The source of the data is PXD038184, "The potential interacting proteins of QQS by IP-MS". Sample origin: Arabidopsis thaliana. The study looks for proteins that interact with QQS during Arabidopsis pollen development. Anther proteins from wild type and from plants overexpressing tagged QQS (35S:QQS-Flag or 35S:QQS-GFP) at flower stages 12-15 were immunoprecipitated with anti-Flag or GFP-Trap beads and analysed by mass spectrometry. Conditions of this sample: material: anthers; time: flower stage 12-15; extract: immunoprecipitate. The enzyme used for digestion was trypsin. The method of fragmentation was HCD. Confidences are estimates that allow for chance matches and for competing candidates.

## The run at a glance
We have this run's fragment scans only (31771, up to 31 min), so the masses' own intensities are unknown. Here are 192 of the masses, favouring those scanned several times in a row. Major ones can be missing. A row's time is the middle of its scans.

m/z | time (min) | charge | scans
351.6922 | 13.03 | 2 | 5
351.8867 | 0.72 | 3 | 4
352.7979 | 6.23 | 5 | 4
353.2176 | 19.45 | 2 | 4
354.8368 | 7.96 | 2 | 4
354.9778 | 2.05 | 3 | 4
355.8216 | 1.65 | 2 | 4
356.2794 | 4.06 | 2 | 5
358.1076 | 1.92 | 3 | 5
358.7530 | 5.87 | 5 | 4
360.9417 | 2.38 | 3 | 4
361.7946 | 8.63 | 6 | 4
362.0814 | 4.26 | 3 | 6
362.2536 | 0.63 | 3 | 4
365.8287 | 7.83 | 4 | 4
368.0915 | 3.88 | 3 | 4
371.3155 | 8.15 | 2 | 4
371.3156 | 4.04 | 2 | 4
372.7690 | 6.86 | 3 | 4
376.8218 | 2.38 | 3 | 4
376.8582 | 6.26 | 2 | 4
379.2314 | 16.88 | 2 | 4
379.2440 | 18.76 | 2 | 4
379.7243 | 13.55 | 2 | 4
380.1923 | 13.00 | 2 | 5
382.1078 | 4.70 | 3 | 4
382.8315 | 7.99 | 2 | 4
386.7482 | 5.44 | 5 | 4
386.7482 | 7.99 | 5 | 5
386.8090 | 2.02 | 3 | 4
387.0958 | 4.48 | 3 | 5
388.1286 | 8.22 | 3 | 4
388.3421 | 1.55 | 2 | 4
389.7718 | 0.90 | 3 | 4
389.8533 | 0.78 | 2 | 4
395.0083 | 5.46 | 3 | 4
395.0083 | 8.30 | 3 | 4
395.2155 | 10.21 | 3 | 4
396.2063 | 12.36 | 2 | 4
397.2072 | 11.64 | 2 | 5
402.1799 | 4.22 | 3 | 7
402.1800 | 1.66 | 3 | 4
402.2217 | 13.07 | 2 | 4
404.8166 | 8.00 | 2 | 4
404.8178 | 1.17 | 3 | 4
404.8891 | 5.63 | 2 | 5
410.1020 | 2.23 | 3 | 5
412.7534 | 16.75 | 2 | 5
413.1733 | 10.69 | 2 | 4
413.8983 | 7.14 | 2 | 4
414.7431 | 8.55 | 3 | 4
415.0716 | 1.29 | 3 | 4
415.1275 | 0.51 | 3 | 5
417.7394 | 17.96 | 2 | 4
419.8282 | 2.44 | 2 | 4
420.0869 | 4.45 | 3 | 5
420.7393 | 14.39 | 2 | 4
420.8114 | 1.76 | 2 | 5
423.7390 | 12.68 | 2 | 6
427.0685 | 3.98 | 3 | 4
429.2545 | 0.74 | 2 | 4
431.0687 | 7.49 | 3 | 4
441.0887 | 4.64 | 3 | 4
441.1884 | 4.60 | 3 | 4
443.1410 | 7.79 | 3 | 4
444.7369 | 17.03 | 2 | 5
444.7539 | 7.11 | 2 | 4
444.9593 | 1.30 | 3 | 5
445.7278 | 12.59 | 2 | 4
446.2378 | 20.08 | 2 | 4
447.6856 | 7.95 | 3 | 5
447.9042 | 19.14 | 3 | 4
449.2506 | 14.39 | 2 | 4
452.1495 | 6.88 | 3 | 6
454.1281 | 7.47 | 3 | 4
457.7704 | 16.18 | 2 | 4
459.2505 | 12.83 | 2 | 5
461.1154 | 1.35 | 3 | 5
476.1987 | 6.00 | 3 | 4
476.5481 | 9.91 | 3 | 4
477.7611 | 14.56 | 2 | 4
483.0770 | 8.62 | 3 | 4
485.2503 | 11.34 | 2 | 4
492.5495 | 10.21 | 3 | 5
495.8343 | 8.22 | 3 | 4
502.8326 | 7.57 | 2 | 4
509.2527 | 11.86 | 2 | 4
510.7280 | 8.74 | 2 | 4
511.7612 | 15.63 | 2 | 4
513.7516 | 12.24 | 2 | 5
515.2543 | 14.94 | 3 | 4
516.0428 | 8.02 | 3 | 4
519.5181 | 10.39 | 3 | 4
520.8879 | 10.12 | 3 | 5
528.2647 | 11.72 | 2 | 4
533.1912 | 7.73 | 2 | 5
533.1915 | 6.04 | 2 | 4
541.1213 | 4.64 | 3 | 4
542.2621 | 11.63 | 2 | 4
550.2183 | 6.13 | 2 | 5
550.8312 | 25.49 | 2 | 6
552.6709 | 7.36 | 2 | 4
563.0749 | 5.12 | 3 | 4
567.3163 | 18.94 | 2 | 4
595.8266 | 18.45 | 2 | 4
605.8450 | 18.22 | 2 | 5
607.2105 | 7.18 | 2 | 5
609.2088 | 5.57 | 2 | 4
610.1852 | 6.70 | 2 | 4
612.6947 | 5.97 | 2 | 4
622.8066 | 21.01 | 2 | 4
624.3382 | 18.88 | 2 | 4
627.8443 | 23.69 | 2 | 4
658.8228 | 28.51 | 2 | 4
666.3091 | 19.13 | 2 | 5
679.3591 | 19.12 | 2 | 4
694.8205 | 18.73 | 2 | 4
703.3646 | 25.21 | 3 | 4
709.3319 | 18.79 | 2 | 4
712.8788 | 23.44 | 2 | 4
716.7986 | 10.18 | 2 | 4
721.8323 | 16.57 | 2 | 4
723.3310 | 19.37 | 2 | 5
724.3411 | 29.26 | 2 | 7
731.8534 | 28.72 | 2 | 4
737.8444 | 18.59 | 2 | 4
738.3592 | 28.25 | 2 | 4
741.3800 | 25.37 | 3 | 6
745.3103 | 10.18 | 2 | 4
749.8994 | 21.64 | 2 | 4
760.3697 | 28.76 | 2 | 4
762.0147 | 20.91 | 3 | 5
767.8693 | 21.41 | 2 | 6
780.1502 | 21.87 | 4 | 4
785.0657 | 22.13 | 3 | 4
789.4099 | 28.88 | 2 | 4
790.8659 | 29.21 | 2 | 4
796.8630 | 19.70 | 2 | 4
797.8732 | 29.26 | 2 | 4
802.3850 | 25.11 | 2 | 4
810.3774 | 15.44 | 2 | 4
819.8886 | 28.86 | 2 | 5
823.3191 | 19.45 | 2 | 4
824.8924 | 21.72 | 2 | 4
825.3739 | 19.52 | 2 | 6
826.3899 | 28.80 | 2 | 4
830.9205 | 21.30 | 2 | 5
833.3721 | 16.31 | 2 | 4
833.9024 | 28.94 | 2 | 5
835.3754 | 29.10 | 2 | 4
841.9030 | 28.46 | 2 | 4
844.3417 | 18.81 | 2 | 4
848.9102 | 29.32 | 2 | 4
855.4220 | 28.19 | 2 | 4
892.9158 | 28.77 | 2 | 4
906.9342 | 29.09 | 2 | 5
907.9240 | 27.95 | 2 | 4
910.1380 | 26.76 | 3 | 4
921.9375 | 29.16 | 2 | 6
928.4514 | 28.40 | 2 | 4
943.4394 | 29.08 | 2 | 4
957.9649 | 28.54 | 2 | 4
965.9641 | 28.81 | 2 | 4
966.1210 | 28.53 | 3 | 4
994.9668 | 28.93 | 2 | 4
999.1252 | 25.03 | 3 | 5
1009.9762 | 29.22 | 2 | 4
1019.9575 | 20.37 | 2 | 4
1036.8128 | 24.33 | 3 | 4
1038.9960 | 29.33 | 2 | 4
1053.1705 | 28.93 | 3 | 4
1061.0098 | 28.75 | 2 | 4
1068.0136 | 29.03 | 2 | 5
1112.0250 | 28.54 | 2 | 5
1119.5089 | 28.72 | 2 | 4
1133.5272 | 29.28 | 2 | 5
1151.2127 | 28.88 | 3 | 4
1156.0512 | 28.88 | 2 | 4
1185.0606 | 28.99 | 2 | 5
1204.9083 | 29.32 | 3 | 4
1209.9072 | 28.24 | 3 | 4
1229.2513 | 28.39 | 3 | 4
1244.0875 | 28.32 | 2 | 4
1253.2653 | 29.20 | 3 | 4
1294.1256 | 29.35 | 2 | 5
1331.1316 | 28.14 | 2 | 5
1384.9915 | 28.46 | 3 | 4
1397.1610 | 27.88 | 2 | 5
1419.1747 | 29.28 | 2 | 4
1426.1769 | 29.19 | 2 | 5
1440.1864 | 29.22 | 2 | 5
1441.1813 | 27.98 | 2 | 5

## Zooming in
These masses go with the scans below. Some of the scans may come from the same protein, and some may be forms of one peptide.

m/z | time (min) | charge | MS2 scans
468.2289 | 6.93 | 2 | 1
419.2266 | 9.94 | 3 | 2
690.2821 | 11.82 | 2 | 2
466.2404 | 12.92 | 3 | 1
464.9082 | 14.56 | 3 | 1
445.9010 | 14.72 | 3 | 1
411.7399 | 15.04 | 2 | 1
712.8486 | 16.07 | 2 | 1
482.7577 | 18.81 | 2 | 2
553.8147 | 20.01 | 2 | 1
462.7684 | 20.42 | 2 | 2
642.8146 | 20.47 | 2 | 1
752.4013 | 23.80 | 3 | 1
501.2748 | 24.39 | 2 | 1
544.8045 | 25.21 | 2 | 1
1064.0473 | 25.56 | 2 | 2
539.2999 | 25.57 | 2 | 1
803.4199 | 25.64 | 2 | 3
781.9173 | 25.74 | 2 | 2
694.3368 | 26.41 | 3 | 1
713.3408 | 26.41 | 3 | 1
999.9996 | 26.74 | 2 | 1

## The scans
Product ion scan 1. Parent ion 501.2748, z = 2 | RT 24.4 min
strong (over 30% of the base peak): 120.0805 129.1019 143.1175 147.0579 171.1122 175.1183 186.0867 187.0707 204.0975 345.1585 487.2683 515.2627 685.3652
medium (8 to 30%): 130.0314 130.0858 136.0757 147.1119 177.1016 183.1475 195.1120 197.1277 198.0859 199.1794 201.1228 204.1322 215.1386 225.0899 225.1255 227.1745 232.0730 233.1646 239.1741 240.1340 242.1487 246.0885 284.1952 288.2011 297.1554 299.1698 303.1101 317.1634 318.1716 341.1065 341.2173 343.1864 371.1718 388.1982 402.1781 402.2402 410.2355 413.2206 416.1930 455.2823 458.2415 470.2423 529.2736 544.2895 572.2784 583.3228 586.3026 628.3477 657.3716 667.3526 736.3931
Ions assigned: {"204.0975": "y2", "171.1122": "b2", "345.1585": "b3", "402.1781": "b4", "515.2627": "b5", "628.3477": "b6", "685.3652": "b7", "186.0867": "y2-H2O", "187.0707": "y2-NH3", "299.1698": "y3-H2O", "667.3526": "b7-H2O", "143.1175": "a2", "317.1634": "a3", "487.2683": "a5", "657.3716": "a7", "284.1952": "internal GII", "303.1101": "internal AC[+71.0371]G", "341.2173": "internal GIIG", "416.1930": "internal AC[+71.0371]GI", "458.2415": "internal C[+71.0371]GII"}
Candidate peptides:
1. VAC[+71.0371]GIIGLQG, probability 70%
2. none of these, probability 30%

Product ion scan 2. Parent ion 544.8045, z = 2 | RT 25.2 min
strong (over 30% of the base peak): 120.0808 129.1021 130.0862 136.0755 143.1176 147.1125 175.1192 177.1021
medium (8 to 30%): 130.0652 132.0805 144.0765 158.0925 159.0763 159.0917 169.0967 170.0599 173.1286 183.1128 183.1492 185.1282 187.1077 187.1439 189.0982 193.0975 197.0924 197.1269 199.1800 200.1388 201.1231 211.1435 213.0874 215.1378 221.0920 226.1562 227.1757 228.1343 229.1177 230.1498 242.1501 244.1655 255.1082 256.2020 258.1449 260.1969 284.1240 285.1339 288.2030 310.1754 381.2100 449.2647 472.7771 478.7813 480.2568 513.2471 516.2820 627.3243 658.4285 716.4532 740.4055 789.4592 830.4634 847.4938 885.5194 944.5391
Ions assigned: {"147.1125": "y1", "260.1969": "y2", "716.4532": "y6", "847.4938": "y7", "944.5391": "y8", "472.7771": "y8++", "129.1021": "y1-H2O", "130.0862": "y1-NH3", "830.4634": "y7-NH3"}
Candidate peptides:
1. [+57.0215]-SPMTELLLK, probability 90%

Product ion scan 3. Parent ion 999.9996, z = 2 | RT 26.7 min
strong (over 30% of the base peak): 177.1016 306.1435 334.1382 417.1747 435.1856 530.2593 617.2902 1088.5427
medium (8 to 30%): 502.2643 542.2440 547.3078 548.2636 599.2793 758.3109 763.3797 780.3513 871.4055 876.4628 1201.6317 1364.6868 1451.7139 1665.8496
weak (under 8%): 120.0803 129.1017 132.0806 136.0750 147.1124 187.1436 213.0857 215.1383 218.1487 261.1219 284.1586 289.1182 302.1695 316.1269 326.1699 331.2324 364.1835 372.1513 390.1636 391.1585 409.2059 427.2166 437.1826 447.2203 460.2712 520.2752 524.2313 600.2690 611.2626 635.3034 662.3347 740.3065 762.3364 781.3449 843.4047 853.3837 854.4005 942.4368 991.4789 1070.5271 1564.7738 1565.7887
Ions assigned: {"147.1124": "y1", "218.1487": "y2", "331.2324": "y3", "460.2712": "y4", "547.3078": "y5", "662.3347": "y6", "763.3797": "y7", "876.4628": "y8", "1088.5427": "y10", "1201.6317": "y11", "1364.6868": "y12", "1451.7139": "y13", "1665.8496": "y15", "334.1382": "b2", "435.1856": "b3", "548.2636": "b4", "635.3034": "b5", "129.1017": "y1-H2O", "1070.5271": "y10-H2O", "316.1269": "b2-H2O", "417.1747": "b3-H2O", "530.2593": "b4-H2O", "617.2902": "b5-H2O", "780.3513": "b6-H2O", "177.1016": "a1", "306.1435": "a2", "520.2752": "a4", "187.1436": "internal TL-CO", "213.0857": "internal PD", "215.1383": "internal TL", "284.1586": "internal TLS-H2O", "302.1695": "internal TLS", "326.1699": "internal LPD", "364.1835": "internal LSY", "427.2166": "internal PDLT", "542.2440": "internal PDLTD", "120.0803": "Imm-F", "136.0750": "Imm-Y"}
Candidate peptides:
1. [+57.0215]-FETLSYLPDLTDSELAK, probability 60%
2. FE[+57.0215]TLSYLPDLTDSELAK, probability 15%
3. none of these, probability 25%
These differ only in where the modification sits.

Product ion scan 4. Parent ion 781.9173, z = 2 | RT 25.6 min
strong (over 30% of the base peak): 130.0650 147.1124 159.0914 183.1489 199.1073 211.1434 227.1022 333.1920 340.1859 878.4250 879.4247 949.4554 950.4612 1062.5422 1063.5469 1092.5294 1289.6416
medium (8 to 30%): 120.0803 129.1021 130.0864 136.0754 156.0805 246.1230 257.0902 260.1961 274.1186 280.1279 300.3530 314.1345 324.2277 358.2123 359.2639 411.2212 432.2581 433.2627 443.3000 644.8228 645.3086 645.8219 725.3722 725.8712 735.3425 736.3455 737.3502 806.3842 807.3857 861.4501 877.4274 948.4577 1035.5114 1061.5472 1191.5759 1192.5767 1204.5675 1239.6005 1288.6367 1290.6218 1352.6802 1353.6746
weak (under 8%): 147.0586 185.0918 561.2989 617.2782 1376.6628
Ions assigned: none
Candidate peptides: no confident match

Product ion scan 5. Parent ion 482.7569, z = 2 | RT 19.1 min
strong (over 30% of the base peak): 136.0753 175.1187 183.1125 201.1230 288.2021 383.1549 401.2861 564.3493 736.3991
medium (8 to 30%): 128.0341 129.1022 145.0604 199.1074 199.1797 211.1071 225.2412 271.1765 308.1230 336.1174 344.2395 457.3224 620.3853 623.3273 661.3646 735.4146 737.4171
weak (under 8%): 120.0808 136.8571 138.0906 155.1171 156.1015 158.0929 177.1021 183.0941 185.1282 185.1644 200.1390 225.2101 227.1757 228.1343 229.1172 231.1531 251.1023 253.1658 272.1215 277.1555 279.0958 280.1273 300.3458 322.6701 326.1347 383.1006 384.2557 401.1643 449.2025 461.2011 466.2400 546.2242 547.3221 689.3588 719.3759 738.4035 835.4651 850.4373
Ions assigned: {"175.1187": "y1", "288.2021": "y2", "401.2861": "y3", "564.3493": "y4", "736.3991": "y5", "835.4651": "y6", "229.1172": "b2", "401.1643": "b3", "158.0929": "y1-NH3", "271.1765": "y2-NH3", "384.2557": "y3-NH3", "547.3221": "y4-NH3", "719.3759": "y5-NH3", "211.1071": "b2-H2O", "383.1549": "b3-H2O", "201.1230": "a2", "199.1797": "internal LL-CO", "227.1757": "internal LL", "272.1215": "internal VD[+57.0215]", "277.1555": "internal YL", "308.1230": "internal D[+57.0215]Y-CO", "336.1174": "internal D[+57.0215]Y", "449.2025": "internal D[+57.0215]YL", "136.0753": "Imm-Y"}
Candidate peptides:
1. EVD[+57.0215]YLLR, probability 45%
2. EVD[+57.0215]YLIR, probability 45%
The I/L forms fit the peaks equally well.

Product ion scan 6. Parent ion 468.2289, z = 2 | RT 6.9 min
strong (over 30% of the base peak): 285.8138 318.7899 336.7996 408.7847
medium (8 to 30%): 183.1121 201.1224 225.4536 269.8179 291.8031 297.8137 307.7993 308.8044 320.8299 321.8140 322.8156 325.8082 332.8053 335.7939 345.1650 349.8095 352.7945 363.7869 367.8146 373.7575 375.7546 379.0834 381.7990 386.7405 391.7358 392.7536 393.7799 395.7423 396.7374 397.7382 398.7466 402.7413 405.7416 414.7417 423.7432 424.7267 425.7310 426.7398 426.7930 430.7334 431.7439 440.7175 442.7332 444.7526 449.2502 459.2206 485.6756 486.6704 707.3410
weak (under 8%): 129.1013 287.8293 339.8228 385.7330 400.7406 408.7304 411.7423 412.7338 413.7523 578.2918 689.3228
Ions assigned: {"449.2502": "y3", "578.2918": "y4", "707.3410": "y5", "129.1013": "y1-H2O", "689.3228": "y5-H2O", "345.1650": "y5-H2O++", "201.1224": "a2", "459.2206": "p-H2O++"}
Candidate peptides:
1. EVEEC[+71.0371]KK, probability 35%
2. none of these, probability 65%

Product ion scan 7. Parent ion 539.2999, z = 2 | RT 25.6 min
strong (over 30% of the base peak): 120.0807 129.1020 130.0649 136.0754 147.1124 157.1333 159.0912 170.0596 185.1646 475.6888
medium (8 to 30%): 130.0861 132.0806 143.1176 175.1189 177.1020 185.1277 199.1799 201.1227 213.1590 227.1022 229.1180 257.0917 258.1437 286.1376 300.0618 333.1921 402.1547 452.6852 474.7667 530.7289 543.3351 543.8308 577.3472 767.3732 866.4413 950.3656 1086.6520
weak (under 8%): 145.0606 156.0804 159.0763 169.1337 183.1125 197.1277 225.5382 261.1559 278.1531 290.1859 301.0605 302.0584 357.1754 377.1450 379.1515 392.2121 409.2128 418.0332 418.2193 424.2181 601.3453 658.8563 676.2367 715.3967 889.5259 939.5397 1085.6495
Ions assigned: {"147.1124": "y1", "261.1559": "y2", "424.2181": "y3", "229.1180": "b2", "286.1376": "b3", "357.1754": "b4", "129.1020": "y1-H2O", "130.0861": "y1-NH3", "201.1227": "a2", "258.1437": "a3", "136.0754": "Imm-Y"}
Candidate peptides:
1. [+27.9949]-SLGAAIIYNK, probability 65%
2. none of these, probability 35%

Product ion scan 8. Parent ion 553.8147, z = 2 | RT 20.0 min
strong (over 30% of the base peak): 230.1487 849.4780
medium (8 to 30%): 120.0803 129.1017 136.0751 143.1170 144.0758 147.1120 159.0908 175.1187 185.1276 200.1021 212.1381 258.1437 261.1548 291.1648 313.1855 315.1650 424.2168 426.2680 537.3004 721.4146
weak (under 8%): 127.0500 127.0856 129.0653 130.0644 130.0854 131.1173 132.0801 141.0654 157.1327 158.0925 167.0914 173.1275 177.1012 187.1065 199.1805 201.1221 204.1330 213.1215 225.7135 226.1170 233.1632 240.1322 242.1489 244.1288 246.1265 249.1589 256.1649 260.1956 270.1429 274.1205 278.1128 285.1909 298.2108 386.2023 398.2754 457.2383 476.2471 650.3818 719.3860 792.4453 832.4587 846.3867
Ions assigned: {"147.1120": "y1", "261.1548": "y2", "424.2168": "y3", "537.3004": "y4", "650.3818": "y5", "721.4146": "y6", "849.4780": "y8", "258.1437": "b2", "315.1650": "b3", "386.2023": "b4", "457.2383": "b5", "129.1017": "y1-H2O", "130.0854": "y1-NH3", "244.1288": "y2-NH3", "832.4587": "y8-NH3", "240.1322": "b2-H2O", "230.1487": "a2", "129.0653": "internal GA", "157.1327": "internal AI-CO", "185.1276": "internal AI", "200.1021": "internal GAA", "242.1489": "internal LGA", "256.1649": "internal AAI", "278.1128": "internal YN", "298.2108": "internal AII", "313.1855": "internal LGAA", "136.0751": "Imm-Y"}
Candidate peptides:
1. [+57.0215]-SLGAAIIYNK, probability 65%
2. none of these, probability 35%

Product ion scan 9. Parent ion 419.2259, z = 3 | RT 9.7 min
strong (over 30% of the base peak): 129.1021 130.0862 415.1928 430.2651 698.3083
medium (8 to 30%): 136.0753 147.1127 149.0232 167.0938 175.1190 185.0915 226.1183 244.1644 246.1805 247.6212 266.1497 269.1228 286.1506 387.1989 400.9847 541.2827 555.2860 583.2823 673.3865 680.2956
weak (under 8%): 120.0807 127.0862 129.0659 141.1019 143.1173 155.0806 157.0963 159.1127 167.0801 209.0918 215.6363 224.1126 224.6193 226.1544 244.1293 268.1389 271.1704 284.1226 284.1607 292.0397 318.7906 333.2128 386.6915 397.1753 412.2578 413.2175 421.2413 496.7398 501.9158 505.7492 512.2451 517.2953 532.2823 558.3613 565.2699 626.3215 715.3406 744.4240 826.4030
Ions assigned: {"147.1127": "y1", "246.1805": "y2", "333.2128": "y3", "430.2651": "y4", "215.6363": "y4++", "558.3613": "y5", "673.3865": "y6", "744.4240": "y7", "421.2413": "y8++", "286.1506": "b2", "415.1928": "b3", "512.2451": "b4", "583.2823": "b5", "698.3083": "b6", "826.4030": "b7", "505.7492": "b9++", "555.2860": "b10++", "129.1021": "y1-H2O", "130.0862": "y1-NH3", "412.2578": "y4-H2O", "271.1704": "y5-NH3++", "268.1389": "b2-H2O", "269.1228": "b2-NH3", "247.6212": "b4-H2O++", "565.2699": "b5-H2O", "680.2956": "b6-H2O", "496.7398": "b9-H2O++", "387.1989": "a3", "413.2175": "p-H2O+++", "157.0963": "internal PS-CO", "167.0801": "internal PS-H2O", "185.0915": "internal PS", "226.1544": "internal KP", "244.1293": "internal DK", "266.1497": "internal PSV-H2O", "284.1226": "internal PAD", "284.1607": "internal PSV"}
Candidate peptides:
1. EREPADKPSVK, probability 99%

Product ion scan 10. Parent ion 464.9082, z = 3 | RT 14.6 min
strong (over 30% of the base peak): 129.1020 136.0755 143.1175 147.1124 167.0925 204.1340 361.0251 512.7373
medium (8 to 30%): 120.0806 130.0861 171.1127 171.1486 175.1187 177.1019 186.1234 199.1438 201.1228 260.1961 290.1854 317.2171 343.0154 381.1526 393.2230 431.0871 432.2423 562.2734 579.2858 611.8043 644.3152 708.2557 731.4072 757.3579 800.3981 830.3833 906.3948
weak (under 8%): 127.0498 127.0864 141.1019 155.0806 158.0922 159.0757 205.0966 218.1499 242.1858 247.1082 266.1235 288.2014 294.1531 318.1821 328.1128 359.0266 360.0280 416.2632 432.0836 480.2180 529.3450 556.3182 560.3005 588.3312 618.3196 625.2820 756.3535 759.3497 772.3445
Ions assigned: {"147.1124": "y1", "204.1340": "y2", "317.2171": "y3", "432.2423": "y4", "759.3497": "y7", "830.3833": "y8", "512.7373": "y9++", "562.2734": "y10++", "611.8043": "y11++", "171.1127": "b2", "129.1020": "y1-H2O", "130.0861": "y1-NH3", "186.1234": "y2-H2O", "143.1175": "a2", "242.1858": "a3", "328.1128": "internal DPD", "381.1526": "internal H[+57.0215]AD", "393.2230": "internal VVH[+57.0215]", "480.2180": "internal VH[+57.0215]AD"}
Candidate peptides:
1. AVVVH[+57.0215]ADPDDLGK, probability 90%

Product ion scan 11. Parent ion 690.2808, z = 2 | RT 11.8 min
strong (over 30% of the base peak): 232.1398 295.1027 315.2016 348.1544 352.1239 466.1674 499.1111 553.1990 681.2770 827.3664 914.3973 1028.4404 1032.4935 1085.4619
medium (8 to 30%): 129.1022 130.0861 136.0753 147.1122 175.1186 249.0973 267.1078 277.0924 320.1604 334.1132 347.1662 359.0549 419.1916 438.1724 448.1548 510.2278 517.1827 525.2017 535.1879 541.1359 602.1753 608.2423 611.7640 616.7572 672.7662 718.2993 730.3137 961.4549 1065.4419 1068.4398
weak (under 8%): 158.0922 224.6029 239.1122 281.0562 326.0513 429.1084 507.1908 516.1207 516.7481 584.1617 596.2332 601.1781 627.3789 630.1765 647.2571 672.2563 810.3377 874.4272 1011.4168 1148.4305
Ions assigned: {"175.1186": "y1", "232.1398": "y2", "347.1662": "y3", "510.2278": "y4", "730.3137": "y6", "827.3664": "y7", "914.3973": "y8", "1028.4404": "y9", "1085.4619": "y10", "611.7640": "y11++", "295.1027": "b2", "352.1239": "b3", "466.1674": "b4", "553.1990": "b5", "1148.4305": "b10", "158.0922": "y1-NH3", "810.3377": "y7-NH3", "1011.4168": "y9-NH3", "1068.4398": "y10-NH3", "277.0924": "b2-H2O", "334.1132": "b3-H2O", "448.1548": "b4-H2O", "535.1879": "b5-H2O", "267.1078": "a2", "438.1724": "a4", "525.2017": "a5", "681.2770": "p-H2O++", "596.2332": "internal PGYYD", "136.0753": "Imm-Y"}
Candidate peptides:
1. [+27.9949]-EHGNSPGYYDGR, probability 90%

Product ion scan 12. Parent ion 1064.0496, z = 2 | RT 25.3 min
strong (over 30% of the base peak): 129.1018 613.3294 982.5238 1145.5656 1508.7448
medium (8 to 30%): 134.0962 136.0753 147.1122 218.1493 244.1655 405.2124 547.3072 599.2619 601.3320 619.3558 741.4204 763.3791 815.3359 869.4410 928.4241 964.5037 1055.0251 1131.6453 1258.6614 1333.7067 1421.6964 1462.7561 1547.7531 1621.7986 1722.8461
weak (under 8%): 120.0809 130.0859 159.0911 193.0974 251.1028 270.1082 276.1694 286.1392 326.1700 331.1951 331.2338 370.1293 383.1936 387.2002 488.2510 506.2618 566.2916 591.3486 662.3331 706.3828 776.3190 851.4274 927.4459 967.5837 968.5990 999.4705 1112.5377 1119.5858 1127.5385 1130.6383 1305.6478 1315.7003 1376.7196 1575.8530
Ions assigned: {"147.1122": "y1", "218.1493": "y2", "331.2338": "y3", "547.3072": "y5", "662.3331": "y6", "763.3791": "y7", "1145.5656": "y10", "1258.6614": "y11", "1421.6964": "y12", "1508.7448": "y13", "276.1694": "b2", "405.2124": "b3", "506.2618": "b4", "706.3828": "b6", "869.4410": "b7", "982.5238": "b8", "129.1018": "y1-H2O", "130.0859": "y1-NH3", "387.2002": "b3-H2O", "488.2510": "b4-H2O", "601.3320": "b5-H2O", "851.4274": "b7-H2O", "964.5037": "b8-H2O", "1055.0251": "p-H2O++", "251.1028": "internal SY", "270.1082": "internal PD[+57.0215]", "286.1392": "internal D[+57.0215]L", "383.1936": "internal LPD[+57.0215]", "599.2619": "internal PD[+57.0215]LTD", "120.0809": "Imm-F", "136.0753": "Imm-Y"}
Candidate peptides:
1. KFETLSYLPD[+57.0215]LTDSELAK, probability 70%
2. none of these, probability 30%

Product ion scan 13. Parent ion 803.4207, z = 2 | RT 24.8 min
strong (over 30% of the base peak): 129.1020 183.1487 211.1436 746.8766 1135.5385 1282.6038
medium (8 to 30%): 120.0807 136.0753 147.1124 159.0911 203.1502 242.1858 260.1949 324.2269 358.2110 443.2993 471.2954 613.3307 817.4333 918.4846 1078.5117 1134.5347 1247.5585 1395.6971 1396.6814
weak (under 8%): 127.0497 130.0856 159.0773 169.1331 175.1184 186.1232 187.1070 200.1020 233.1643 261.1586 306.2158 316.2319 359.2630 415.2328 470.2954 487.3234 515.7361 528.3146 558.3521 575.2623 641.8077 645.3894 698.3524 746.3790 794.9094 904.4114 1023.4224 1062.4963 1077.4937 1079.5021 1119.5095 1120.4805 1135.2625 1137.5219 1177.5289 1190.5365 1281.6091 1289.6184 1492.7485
Ions assigned: {"147.1124": "y1", "260.1949": "y2", "359.2630": "y3", "487.3234": "y4", "558.3521": "y5", "645.3894": "y6", "817.4333": "y7", "918.4846": "y8", "1078.5117": "y9", "1135.5385": "y10", "1282.6038": "y11", "641.8077": "y11++", "1395.6971": "y12", "698.3524": "y12++", "1492.7485": "y13", "746.8766": "y13++", "211.1436": "b2", "324.2269": "b3", "471.2954": "b4", "528.3146": "b5", "1119.5095": "b10", "1247.5585": "b11", "129.1020": "y1-H2O", "130.0856": "y1-NH3", "242.1858": "y2-H2O", "470.2954": "y4-NH3", "306.2158": "b3-H2O", "183.1487": "a2", "443.2993": "a4", "794.9094": "p-NH3++", "159.0773": "internal SA", "200.1020": "internal AQ", "233.1643": "internal LF-CO", "261.1586": "internal LF", "358.2110": "internal PLF", "415.2328": "internal PLFG", "575.2623": "internal PLFGC[+57.0215]", "120.0807": "Imm-F"}
Candidate peptides:
1. LPLFGC[+57.0215]TD[+57.0215]SAQVLK, probability 75%
2. none of these, probability 25%

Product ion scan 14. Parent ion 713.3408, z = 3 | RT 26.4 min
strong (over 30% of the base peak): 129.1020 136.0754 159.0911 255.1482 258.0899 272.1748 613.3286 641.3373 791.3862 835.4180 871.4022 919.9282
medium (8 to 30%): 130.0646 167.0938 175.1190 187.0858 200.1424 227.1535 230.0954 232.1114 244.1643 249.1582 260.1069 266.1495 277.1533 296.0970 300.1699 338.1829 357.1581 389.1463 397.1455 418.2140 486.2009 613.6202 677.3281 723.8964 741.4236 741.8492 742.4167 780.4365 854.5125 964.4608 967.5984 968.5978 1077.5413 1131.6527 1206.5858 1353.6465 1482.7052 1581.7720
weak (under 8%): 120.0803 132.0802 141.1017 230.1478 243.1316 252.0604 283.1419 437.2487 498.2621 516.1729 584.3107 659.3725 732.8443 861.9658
Ions assigned: {"175.1190": "y1", "338.1829": "y2", "437.2487": "y3", "584.3107": "y4", "641.3373": "y5", "835.4180": "y6", "418.2140": "y6++", "964.4608": "y7", "1077.5413": "y8", "1206.5858": "y9", "1353.6465": "y10", "677.3281": "y10++", "1482.7052": "y11", "741.8492": "y11++", "1581.7720": "y12", "791.3862": "y12++", "871.4022": "y13++", "919.9282": "y14++", "613.6202": "y14+++", "300.1699": "b2", "732.8443": "y11-H2O++", "272.1748": "a2", "230.0954": "internal PC[+57.0215]-CO", "232.1114": "internal C[+57.0215]V-CO", "243.1316": "internal EL", "258.0899": "internal PC[+57.0215]", "260.1069": "internal C[+57.0215]V", "357.1581": "internal PC[+57.0215]V", "389.1463": "internal C[+57.0215]VE", "486.2009": "internal PC[+57.0215]VE", "120.0803": "Imm-F", "136.0754": "Imm-Y", "159.0911": "Imm-W"}
Candidate peptides:
1. WIPC[+57.0215]VEFELEH[+57.0215]GFVYR, probability 90%

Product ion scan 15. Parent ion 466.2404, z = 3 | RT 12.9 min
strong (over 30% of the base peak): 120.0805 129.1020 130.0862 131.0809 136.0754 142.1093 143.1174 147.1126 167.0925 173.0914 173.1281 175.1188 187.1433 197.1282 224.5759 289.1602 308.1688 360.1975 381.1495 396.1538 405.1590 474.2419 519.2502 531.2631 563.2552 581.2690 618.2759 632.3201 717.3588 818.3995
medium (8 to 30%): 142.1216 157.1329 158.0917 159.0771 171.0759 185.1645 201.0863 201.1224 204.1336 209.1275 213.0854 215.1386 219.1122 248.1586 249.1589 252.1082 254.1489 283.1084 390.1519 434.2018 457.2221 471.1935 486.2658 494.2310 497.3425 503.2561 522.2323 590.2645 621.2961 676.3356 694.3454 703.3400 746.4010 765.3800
Ions assigned: {"175.1188": "y1", "289.1602": "y3", "360.1975": "y4", "474.2419": "y5", "531.2631": "y6", "632.3201": "y7", "703.3400": "y8", "252.1082": "b3", "381.1495": "b4", "494.2310": "b5", "581.2690": "b6", "694.3454": "b7", "765.3800": "b8", "519.2502": "b11++", "158.0917": "y1-NH3", "457.2221": "y5-NH3", "563.2552": "b6-H2O", "676.3356": "b7-H2O"}
Candidate peptides:
1. GGHELSLATGNAGGR, probability 90%

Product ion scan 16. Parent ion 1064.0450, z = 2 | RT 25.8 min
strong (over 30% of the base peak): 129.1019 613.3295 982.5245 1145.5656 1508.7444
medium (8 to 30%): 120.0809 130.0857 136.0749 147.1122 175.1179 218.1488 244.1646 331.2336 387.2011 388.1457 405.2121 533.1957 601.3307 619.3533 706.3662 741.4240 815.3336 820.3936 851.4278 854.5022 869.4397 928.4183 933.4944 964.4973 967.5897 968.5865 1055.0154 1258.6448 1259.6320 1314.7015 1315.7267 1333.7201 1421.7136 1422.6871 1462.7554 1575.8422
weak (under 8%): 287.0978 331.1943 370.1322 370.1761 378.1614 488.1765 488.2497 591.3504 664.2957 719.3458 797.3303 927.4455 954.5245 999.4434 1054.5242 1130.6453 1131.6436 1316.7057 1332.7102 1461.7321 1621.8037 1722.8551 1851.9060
Ions assigned: {"147.1122": "y1", "218.1488": "y2", "331.2336": "y3", "719.3458": "y6", "820.3936": "y7", "933.4944": "y8", "1145.5656": "y10", "1258.6448": "y11", "1421.7136": "y12", "1508.7444": "y13", "1621.8037": "y14", "1722.8551": "y15", "1851.9060": "y16", "405.2121": "b3", "619.3533": "b5", "706.3662": "b6", "869.4397": "b7", "982.5245": "b8", "129.1019": "y1-H2O", "130.0857": "y1-NH3", "387.2011": "b3-H2O", "488.2497": "b4-H2O", "601.3307": "b5-H2O", "851.4278": "b7-H2O", "964.4973": "b8-H2O", "591.3504": "a5", "954.5245": "a8", "378.1614": "internal FET", "120.0809": "Imm-F", "136.0749": "Imm-Y"}
Candidate peptides:
1. KFETLSYLPDLTD[+57.0215]SELAK, probability 40%
2. KFETLSYLPDLTDSE[+57.0215]LAK, probability 35%
3. none of these, probability 25%
These differ only in where the modification sits.

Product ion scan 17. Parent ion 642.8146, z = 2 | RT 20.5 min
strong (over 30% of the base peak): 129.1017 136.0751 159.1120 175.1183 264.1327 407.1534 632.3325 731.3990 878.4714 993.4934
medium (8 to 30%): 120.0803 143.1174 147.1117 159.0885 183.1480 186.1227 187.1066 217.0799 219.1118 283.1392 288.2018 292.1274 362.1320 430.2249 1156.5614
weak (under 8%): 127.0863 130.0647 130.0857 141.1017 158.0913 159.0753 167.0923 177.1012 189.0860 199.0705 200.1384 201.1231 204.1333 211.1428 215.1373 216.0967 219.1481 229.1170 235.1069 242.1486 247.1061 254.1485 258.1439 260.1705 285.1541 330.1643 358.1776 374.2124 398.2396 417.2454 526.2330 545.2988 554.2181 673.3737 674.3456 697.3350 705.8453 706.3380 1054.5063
Ions assigned: {"175.1183": "y1", "288.2018": "y2", "417.2454": "y3", "545.2988": "y4", "632.3325": "y5", "731.3990": "y6", "878.4714": "y7", "993.4934": "y8", "1156.5614": "y9", "292.1274": "b2", "407.1534": "b3", "554.2181": "b4", "158.0913": "y1-NH3", "264.1327": "a2", "159.1120": "internal VS-CO", "187.1066": "internal VS", "216.0967": "internal SQ", "120.0803": "Imm-F", "136.0751": "Imm-Y"}
Candidate peptides:
1. [+57.0215]-AYDFVSQEIR, probability 85%
2. none of these, probability 15%

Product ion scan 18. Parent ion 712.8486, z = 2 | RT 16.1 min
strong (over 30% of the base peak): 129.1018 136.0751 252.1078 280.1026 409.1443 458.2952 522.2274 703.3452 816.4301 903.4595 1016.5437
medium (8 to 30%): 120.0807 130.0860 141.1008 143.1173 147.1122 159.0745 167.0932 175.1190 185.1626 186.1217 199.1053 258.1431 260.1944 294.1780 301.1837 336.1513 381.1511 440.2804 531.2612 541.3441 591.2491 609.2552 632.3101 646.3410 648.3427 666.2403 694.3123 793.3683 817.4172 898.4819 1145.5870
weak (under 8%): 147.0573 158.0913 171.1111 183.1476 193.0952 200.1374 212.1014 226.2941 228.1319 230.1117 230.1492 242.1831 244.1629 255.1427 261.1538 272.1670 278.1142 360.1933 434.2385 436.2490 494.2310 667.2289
Against scan 15, this peptide measures about 27.98 Da heavier. The peaks in common include scan 15's y1, y4, y6, y7 and y8. Shifted by that mass: that scan's b5 to 522.2274, b6 to 609.2552.
Ions assigned: {"175.1190": "y1", "360.1933": "y4", "531.2612": "y6", "632.3101": "y7", "703.3452": "y8", "816.4301": "y9", "903.4595": "y10", "1016.5437": "y11", "1145.5870": "y12", "280.1026": "b3", "409.1443": "b4", "522.2274": "b5", "609.2552": "b6", "158.0913": "y1-NH3", "591.2491": "b6-H2O", "252.1078": "a3", "381.1511": "a4", "494.2310": "a5", "159.0745": "internal TG", "212.1014": "internal ATG-H2O", "230.1117": "internal ATG"}
Candidate peptides:
1. [+27.9949]-GGHELSLATGNAGGR, probability 85%
2. none of these, probability 15%

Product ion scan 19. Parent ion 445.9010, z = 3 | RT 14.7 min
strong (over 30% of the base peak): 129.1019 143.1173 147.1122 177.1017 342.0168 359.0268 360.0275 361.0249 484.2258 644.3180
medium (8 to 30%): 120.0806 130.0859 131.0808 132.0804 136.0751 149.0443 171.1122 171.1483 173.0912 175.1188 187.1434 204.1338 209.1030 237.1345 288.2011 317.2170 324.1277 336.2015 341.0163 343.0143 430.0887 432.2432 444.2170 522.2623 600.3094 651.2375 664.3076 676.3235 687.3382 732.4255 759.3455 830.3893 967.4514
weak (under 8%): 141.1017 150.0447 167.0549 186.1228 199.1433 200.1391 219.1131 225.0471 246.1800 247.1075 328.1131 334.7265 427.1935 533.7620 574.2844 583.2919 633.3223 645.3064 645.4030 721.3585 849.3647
Compared with scan 10, the neutral mass is about 57.02 Da lighter. Shared peaks include scan 10's b2, y1, y2, y3, y4, y7 and y8. Moved by the same mass, divided by the ion's charge: that scan's y9++ to 484.2258, y10++ to 533.7620, y11++ to 583.2919.
Ions assigned: {"147.1122": "y1", "204.1338": "y2", "317.2170": "y3", "432.2432": "y4", "644.3180": "y6", "759.3455": "y7", "830.3893": "y8", "967.4514": "y9", "484.2258": "y9++", "533.7620": "y10++", "583.2919": "y11++", "171.1122": "b2", "129.1019": "y1-H2O", "130.0859": "y1-NH3", "186.1228": "y2-H2O", "574.2844": "y11-H2O++", "143.1173": "a2", "324.1277": "internal HAD", "328.1131": "internal DPD", "336.2015": "internal VVH"}
Candidate peptides:
1. AVVVHADPDDLGK, probability 99%

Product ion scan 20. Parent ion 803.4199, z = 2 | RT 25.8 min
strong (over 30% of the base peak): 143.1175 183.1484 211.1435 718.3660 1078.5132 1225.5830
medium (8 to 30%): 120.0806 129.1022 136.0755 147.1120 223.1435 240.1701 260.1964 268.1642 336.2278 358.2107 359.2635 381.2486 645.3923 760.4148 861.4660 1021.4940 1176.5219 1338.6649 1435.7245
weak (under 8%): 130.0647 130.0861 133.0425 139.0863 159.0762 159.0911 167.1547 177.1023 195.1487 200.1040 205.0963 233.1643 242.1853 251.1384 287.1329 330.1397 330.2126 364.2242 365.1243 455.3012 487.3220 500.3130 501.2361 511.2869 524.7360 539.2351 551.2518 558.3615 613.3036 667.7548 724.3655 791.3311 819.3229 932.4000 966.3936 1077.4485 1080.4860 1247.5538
Ions assigned: {"147.1120": "y1", "260.1964": "y2", "359.2635": "y3", "487.3220": "y4", "558.3615": "y5", "645.3923": "y6", "760.4148": "y7", "861.4660": "y8", "1021.4940": "y9", "1078.5132": "y10", "1225.5830": "y11", "613.3036": "y11++", "1338.6649": "y12", "1435.7245": "y13", "718.3660": "y13++", "268.1642": "b2", "381.2486": "b3", "1247.5538": "b11", "129.1022": "y1-H2O", "130.0861": "y1-NH3", "242.1853": "y2-H2O", "143.1175": "a1", "240.1701": "a2", "159.0762": "internal SA", "177.1023": "internal FG-CO", "183.1484": "internal PL-CO", "200.1040": "internal AQ", "205.0963": "internal FG", "211.1435": "internal PL", "287.1329": "internal SAQ", "358.2107": "internal PLF", "365.1243": "internal FGC[+57.0215]", "120.0806": "Imm-F", "133.0425": "Imm-C(cam)"}
Candidate peptides:
1. [+57.0215]-LPLFGC[+57.0215]TDSAQVLK, probability 65%
2. none of these, probability 35%

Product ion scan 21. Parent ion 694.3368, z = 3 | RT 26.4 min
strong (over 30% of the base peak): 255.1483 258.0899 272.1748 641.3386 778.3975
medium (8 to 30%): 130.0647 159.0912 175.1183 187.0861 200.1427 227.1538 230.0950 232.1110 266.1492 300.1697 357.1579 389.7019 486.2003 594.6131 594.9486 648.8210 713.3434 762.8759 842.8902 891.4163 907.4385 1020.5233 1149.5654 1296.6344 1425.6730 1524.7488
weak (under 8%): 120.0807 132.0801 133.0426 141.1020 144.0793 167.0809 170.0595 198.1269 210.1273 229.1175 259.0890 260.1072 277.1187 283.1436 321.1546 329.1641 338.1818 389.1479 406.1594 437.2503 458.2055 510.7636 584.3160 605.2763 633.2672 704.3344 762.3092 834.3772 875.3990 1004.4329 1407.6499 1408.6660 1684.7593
Relative to scan 14, this peptide measures about 57.01 Da lighter. Shared peaks include that scan's b2, y1, y2, y3, y4 and y5. Shifted by that mass, divided by the ion's charge: scan 14's y6 to 778.3975, y6++ to 389.7019, y7 to 907.4385, y8 to 1020.5233, y9 to 1149.5654.
Ions assigned: {"175.1183": "y1", "338.1818": "y2", "437.2503": "y3", "584.3160": "y4", "641.3386": "y5", "778.3975": "y6", "389.7019": "y6++", "907.4385": "y7", "1020.5233": "y8", "510.7636": "y8++", "1149.5654": "y9", "1296.6344": "y10", "648.8210": "y10++", "1425.6730": "y11", "713.3434": "y11++", "1524.7488": "y12", "762.8759": "y12++", "1684.7593": "y13", "842.8902": "y13++", "891.4163": "y14++", "594.6131": "y14+++", "300.1697": "b2", "321.1546": "y2-NH3", "704.3344": "y11-H2O++", "834.3772": "y13-NH3++", "272.1748": "a2", "229.1175": "internal VE", "230.0950": "internal PC[+57.0215]-CO", "232.1110": "internal C[+57.0215]V-CO", "258.0899": "internal PC[+57.0215]", "260.1072": "internal C[+57.0215]V", "277.1187": "internal EF", "357.1579": "internal PC[+57.0215]V", "389.1479": "internal C[+57.0215]VE", "406.1594": "internal EFE", "486.2003": "internal PC[+57.0215]VE", "633.2672": "internal PC[+57.0215]VEF", "762.3092": "internal PC[+57.0215]VEFE", "120.0807": "Imm-F", "133.0426": "Imm-C(cam)", "159.0912": "Imm-W", "594.9486": "y14+++ isotope"}
Candidate peptides:
1. WIPC[+57.0215]VEFELEHGFVYR, probability 99%

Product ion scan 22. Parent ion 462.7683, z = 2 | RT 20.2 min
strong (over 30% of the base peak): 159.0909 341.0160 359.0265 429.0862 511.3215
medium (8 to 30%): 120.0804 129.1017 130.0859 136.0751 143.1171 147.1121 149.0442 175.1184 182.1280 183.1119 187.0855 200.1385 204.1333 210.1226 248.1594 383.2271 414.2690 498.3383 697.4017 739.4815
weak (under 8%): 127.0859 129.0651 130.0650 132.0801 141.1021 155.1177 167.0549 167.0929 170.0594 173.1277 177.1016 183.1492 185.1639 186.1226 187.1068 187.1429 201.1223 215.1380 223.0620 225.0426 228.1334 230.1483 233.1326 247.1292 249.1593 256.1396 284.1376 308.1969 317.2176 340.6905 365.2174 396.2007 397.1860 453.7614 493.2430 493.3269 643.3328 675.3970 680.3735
Ions assigned: {"147.1121": "y1", "204.1333": "y2", "317.2176": "y3", "414.2690": "y4", "511.3215": "y5", "697.4017": "y6", "228.1334": "b2", "129.1017": "y1-H2O", "130.0859": "y1-NH3", "186.1226": "y2-H2O", "187.1068": "y2-NH3", "680.3735": "y6-NH3", "340.6905": "y6-NH3++", "210.1226": "b2-H2O", "396.2007": "b3-H2O", "397.1860": "b3-NH3", "200.1385": "a2", "453.7614": "p-H2O++", "308.1969": "internal PPI", "365.2174": "internal PPIG", "159.0909": "Imm-W"}
Candidate peptides:
1. QVWPPIGK, probability 99%

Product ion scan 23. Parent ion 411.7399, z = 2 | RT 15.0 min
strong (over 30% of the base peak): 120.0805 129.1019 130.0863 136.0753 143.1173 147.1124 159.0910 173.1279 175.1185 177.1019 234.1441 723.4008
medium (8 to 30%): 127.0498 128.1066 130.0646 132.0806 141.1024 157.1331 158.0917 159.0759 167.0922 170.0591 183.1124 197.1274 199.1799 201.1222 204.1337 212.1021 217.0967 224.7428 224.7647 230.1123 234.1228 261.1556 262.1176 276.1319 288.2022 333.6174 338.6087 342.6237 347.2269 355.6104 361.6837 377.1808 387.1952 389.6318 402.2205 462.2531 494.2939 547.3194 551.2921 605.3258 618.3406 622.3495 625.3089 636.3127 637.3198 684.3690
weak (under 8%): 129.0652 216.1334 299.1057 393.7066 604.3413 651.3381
Ions assigned: {"147.1124": "y1", "234.1441": "y2", "347.2269": "y3", "494.2939": "y4", "622.3495": "y5", "723.4008": "y6", "201.1222": "b2", "129.1019": "y1-H2O", "130.0863": "y1-NH3", "216.1334": "y2-H2O", "604.3413": "y5-H2O", "605.3258": "y5-NH3", "183.1124": "b2-H2O", "173.1279": "a2", "377.1808": "internal TQF", "120.0805": "Imm-F"}
Candidate peptides:
1. VTQFLSK, probability 99%

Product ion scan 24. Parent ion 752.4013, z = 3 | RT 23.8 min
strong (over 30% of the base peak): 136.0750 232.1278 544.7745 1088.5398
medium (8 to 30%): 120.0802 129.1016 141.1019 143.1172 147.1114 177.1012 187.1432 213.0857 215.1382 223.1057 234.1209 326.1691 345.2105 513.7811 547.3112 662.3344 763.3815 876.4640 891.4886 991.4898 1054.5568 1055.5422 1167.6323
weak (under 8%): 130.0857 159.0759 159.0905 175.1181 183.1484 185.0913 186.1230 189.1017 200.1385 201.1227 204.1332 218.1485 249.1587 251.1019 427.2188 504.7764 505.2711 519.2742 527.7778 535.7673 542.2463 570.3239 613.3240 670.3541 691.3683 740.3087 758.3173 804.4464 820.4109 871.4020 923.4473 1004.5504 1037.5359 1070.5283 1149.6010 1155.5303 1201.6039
Ions assigned: {"147.1114": "y1", "218.1485": "y2", "547.3112": "y5", "662.3344": "y6", "763.3815": "y7", "876.4640": "y8", "991.4898": "y9", "1088.5398": "y10", "544.7745": "y10++", "186.1230": "b1", "691.3683": "b5", "804.4464": "b6", "891.4886": "b7", "1054.5568": "b8", "527.7778": "b8++", "1167.6323": "b9", "129.1016": "y1-H2O", "130.0857": "y1-NH3", "200.1385": "y2-H2O", "201.1227": "y2-NH3", "1070.5283": "y10-H2O", "535.7673": "y10-H2O++", "1037.5359": "b8-NH3", "519.2742": "b8-NH3++", "185.0913": "internal PD-CO", "187.1432": "internal TL-CO", "213.0857": "internal PD", "215.1382": "internal TL", "223.1057": "internal SY-CO", "251.1019": "internal SY", "326.1691": "internal LPD", "427.2188": "internal PDLT", "542.2463": "internal PDLTD", "120.0802": "Imm-F", "136.0750": "Imm-Y"}
Candidate peptides:
1. [+57.0215]-KKFETLSYLPDLTDSELAK, probability 55%
2. KKFE[+57.0215]TLSYLPDLTDSELAK, probability 15%
3. none of these, probability 30%
These differ only in where the modification sits.

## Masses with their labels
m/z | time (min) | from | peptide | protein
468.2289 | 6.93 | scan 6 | EVEEC[+71.0371]KK (only a guess) | RBCS-1A (or a close relative), if the peptide is right
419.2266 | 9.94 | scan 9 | EREPADKPSVK | STT3A
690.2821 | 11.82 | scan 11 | [+27.9949]-EHGNSPGYYDGR | RBCS-1A
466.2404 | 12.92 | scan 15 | GGHELSLATGNAGGR | CSD1
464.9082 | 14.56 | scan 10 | AVVVH[+57.0215]ADPDDLGK | CSD1 (or a close relative)
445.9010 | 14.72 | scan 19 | AVVVHADPDDLGK | CSD1 (or a close relative)
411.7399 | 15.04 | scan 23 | VTQFLSK | STT3A
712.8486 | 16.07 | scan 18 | [+27.9949]-GGHELSLATGNAGGR | CSD1
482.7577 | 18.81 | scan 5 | EVD[+57.0215]YLLR (I or L uncertain) | RBCS-1A (or a close relative)
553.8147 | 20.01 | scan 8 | [+57.0215]-SLGAAIIYNK (uncertain) | PIP1-1 (or a close relative), if the peptide is right
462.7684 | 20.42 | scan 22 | QVWPPIGK | RBCS-1A
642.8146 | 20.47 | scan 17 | [+57.0215]-AYDFVSQEIR | psbD
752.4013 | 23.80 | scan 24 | [+57.0215]-KKFETLSYLPDLTDSELAK (uncertain) | RBCS-1A, if the peptide is right
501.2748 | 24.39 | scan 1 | VAC[+71.0371]GIIGLQG (uncertain) | CSD1, if the peptide is right
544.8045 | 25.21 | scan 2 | [+57.0215]-SPMTELLLK | AIM1
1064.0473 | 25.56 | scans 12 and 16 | KFETLSYLPD[+57.0215]LTDSELAK (uncertain) | RBCS-1A, if the peptide is right
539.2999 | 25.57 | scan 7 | [+27.9949]-SLGAAIIYNK (uncertain) | PIP1-1 (or a close relative), if the peptide is right
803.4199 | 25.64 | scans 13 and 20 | LPLFGC[+57.0215]TD[+57.0215]SAQVLK (uncertain) | RBCS-1A (or a close relative), if the peptide is right
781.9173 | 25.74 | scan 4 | unknown | -
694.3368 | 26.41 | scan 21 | WIPC[+57.0215]VEFELEHGFVYR | RBCS-1A (or a close relative)
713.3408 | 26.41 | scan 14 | WIPC[+57.0215]VEFELEH[+57.0215]GFVYR | RBCS-1A (or a close relative)
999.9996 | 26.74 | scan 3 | [+57.0215]-FETLSYLPDLTDSELAK (uncertain) | RBCS-1A, if the peptide is right

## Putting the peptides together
- Scans 5, 11, 14, 21 and 22: 4 peptides of Ribulose bisphosphate carboxylase small subunit 1A, chloroplastic (RBCS-1A, P10795). These scans cover residues 57-64, 84-90 and 93-120 of its 180 residues. 2 of the peptides could also come from a close relative. Scans 3, 6, 12, 13, 16, 20 and 24 may belong here too.
- Scans 9 and 23: 2 peptides of Dolichyl-diphosphooligosaccharide--protein glycosyltransferase subunit STT3A (STT3A, Q93ZY3). These scans cover residues 61-67 and 493-503 of its 779 residues.
- Scans 10, 15, 18 and 19: 2 peptides of Superoxide dismutase [Cu-Zn] 1 (CSD1, P24704). These scans cover residues 115-142 of its 152 residues. 1 of the peptides could also come from a close relative. Scan 1 may belong here too.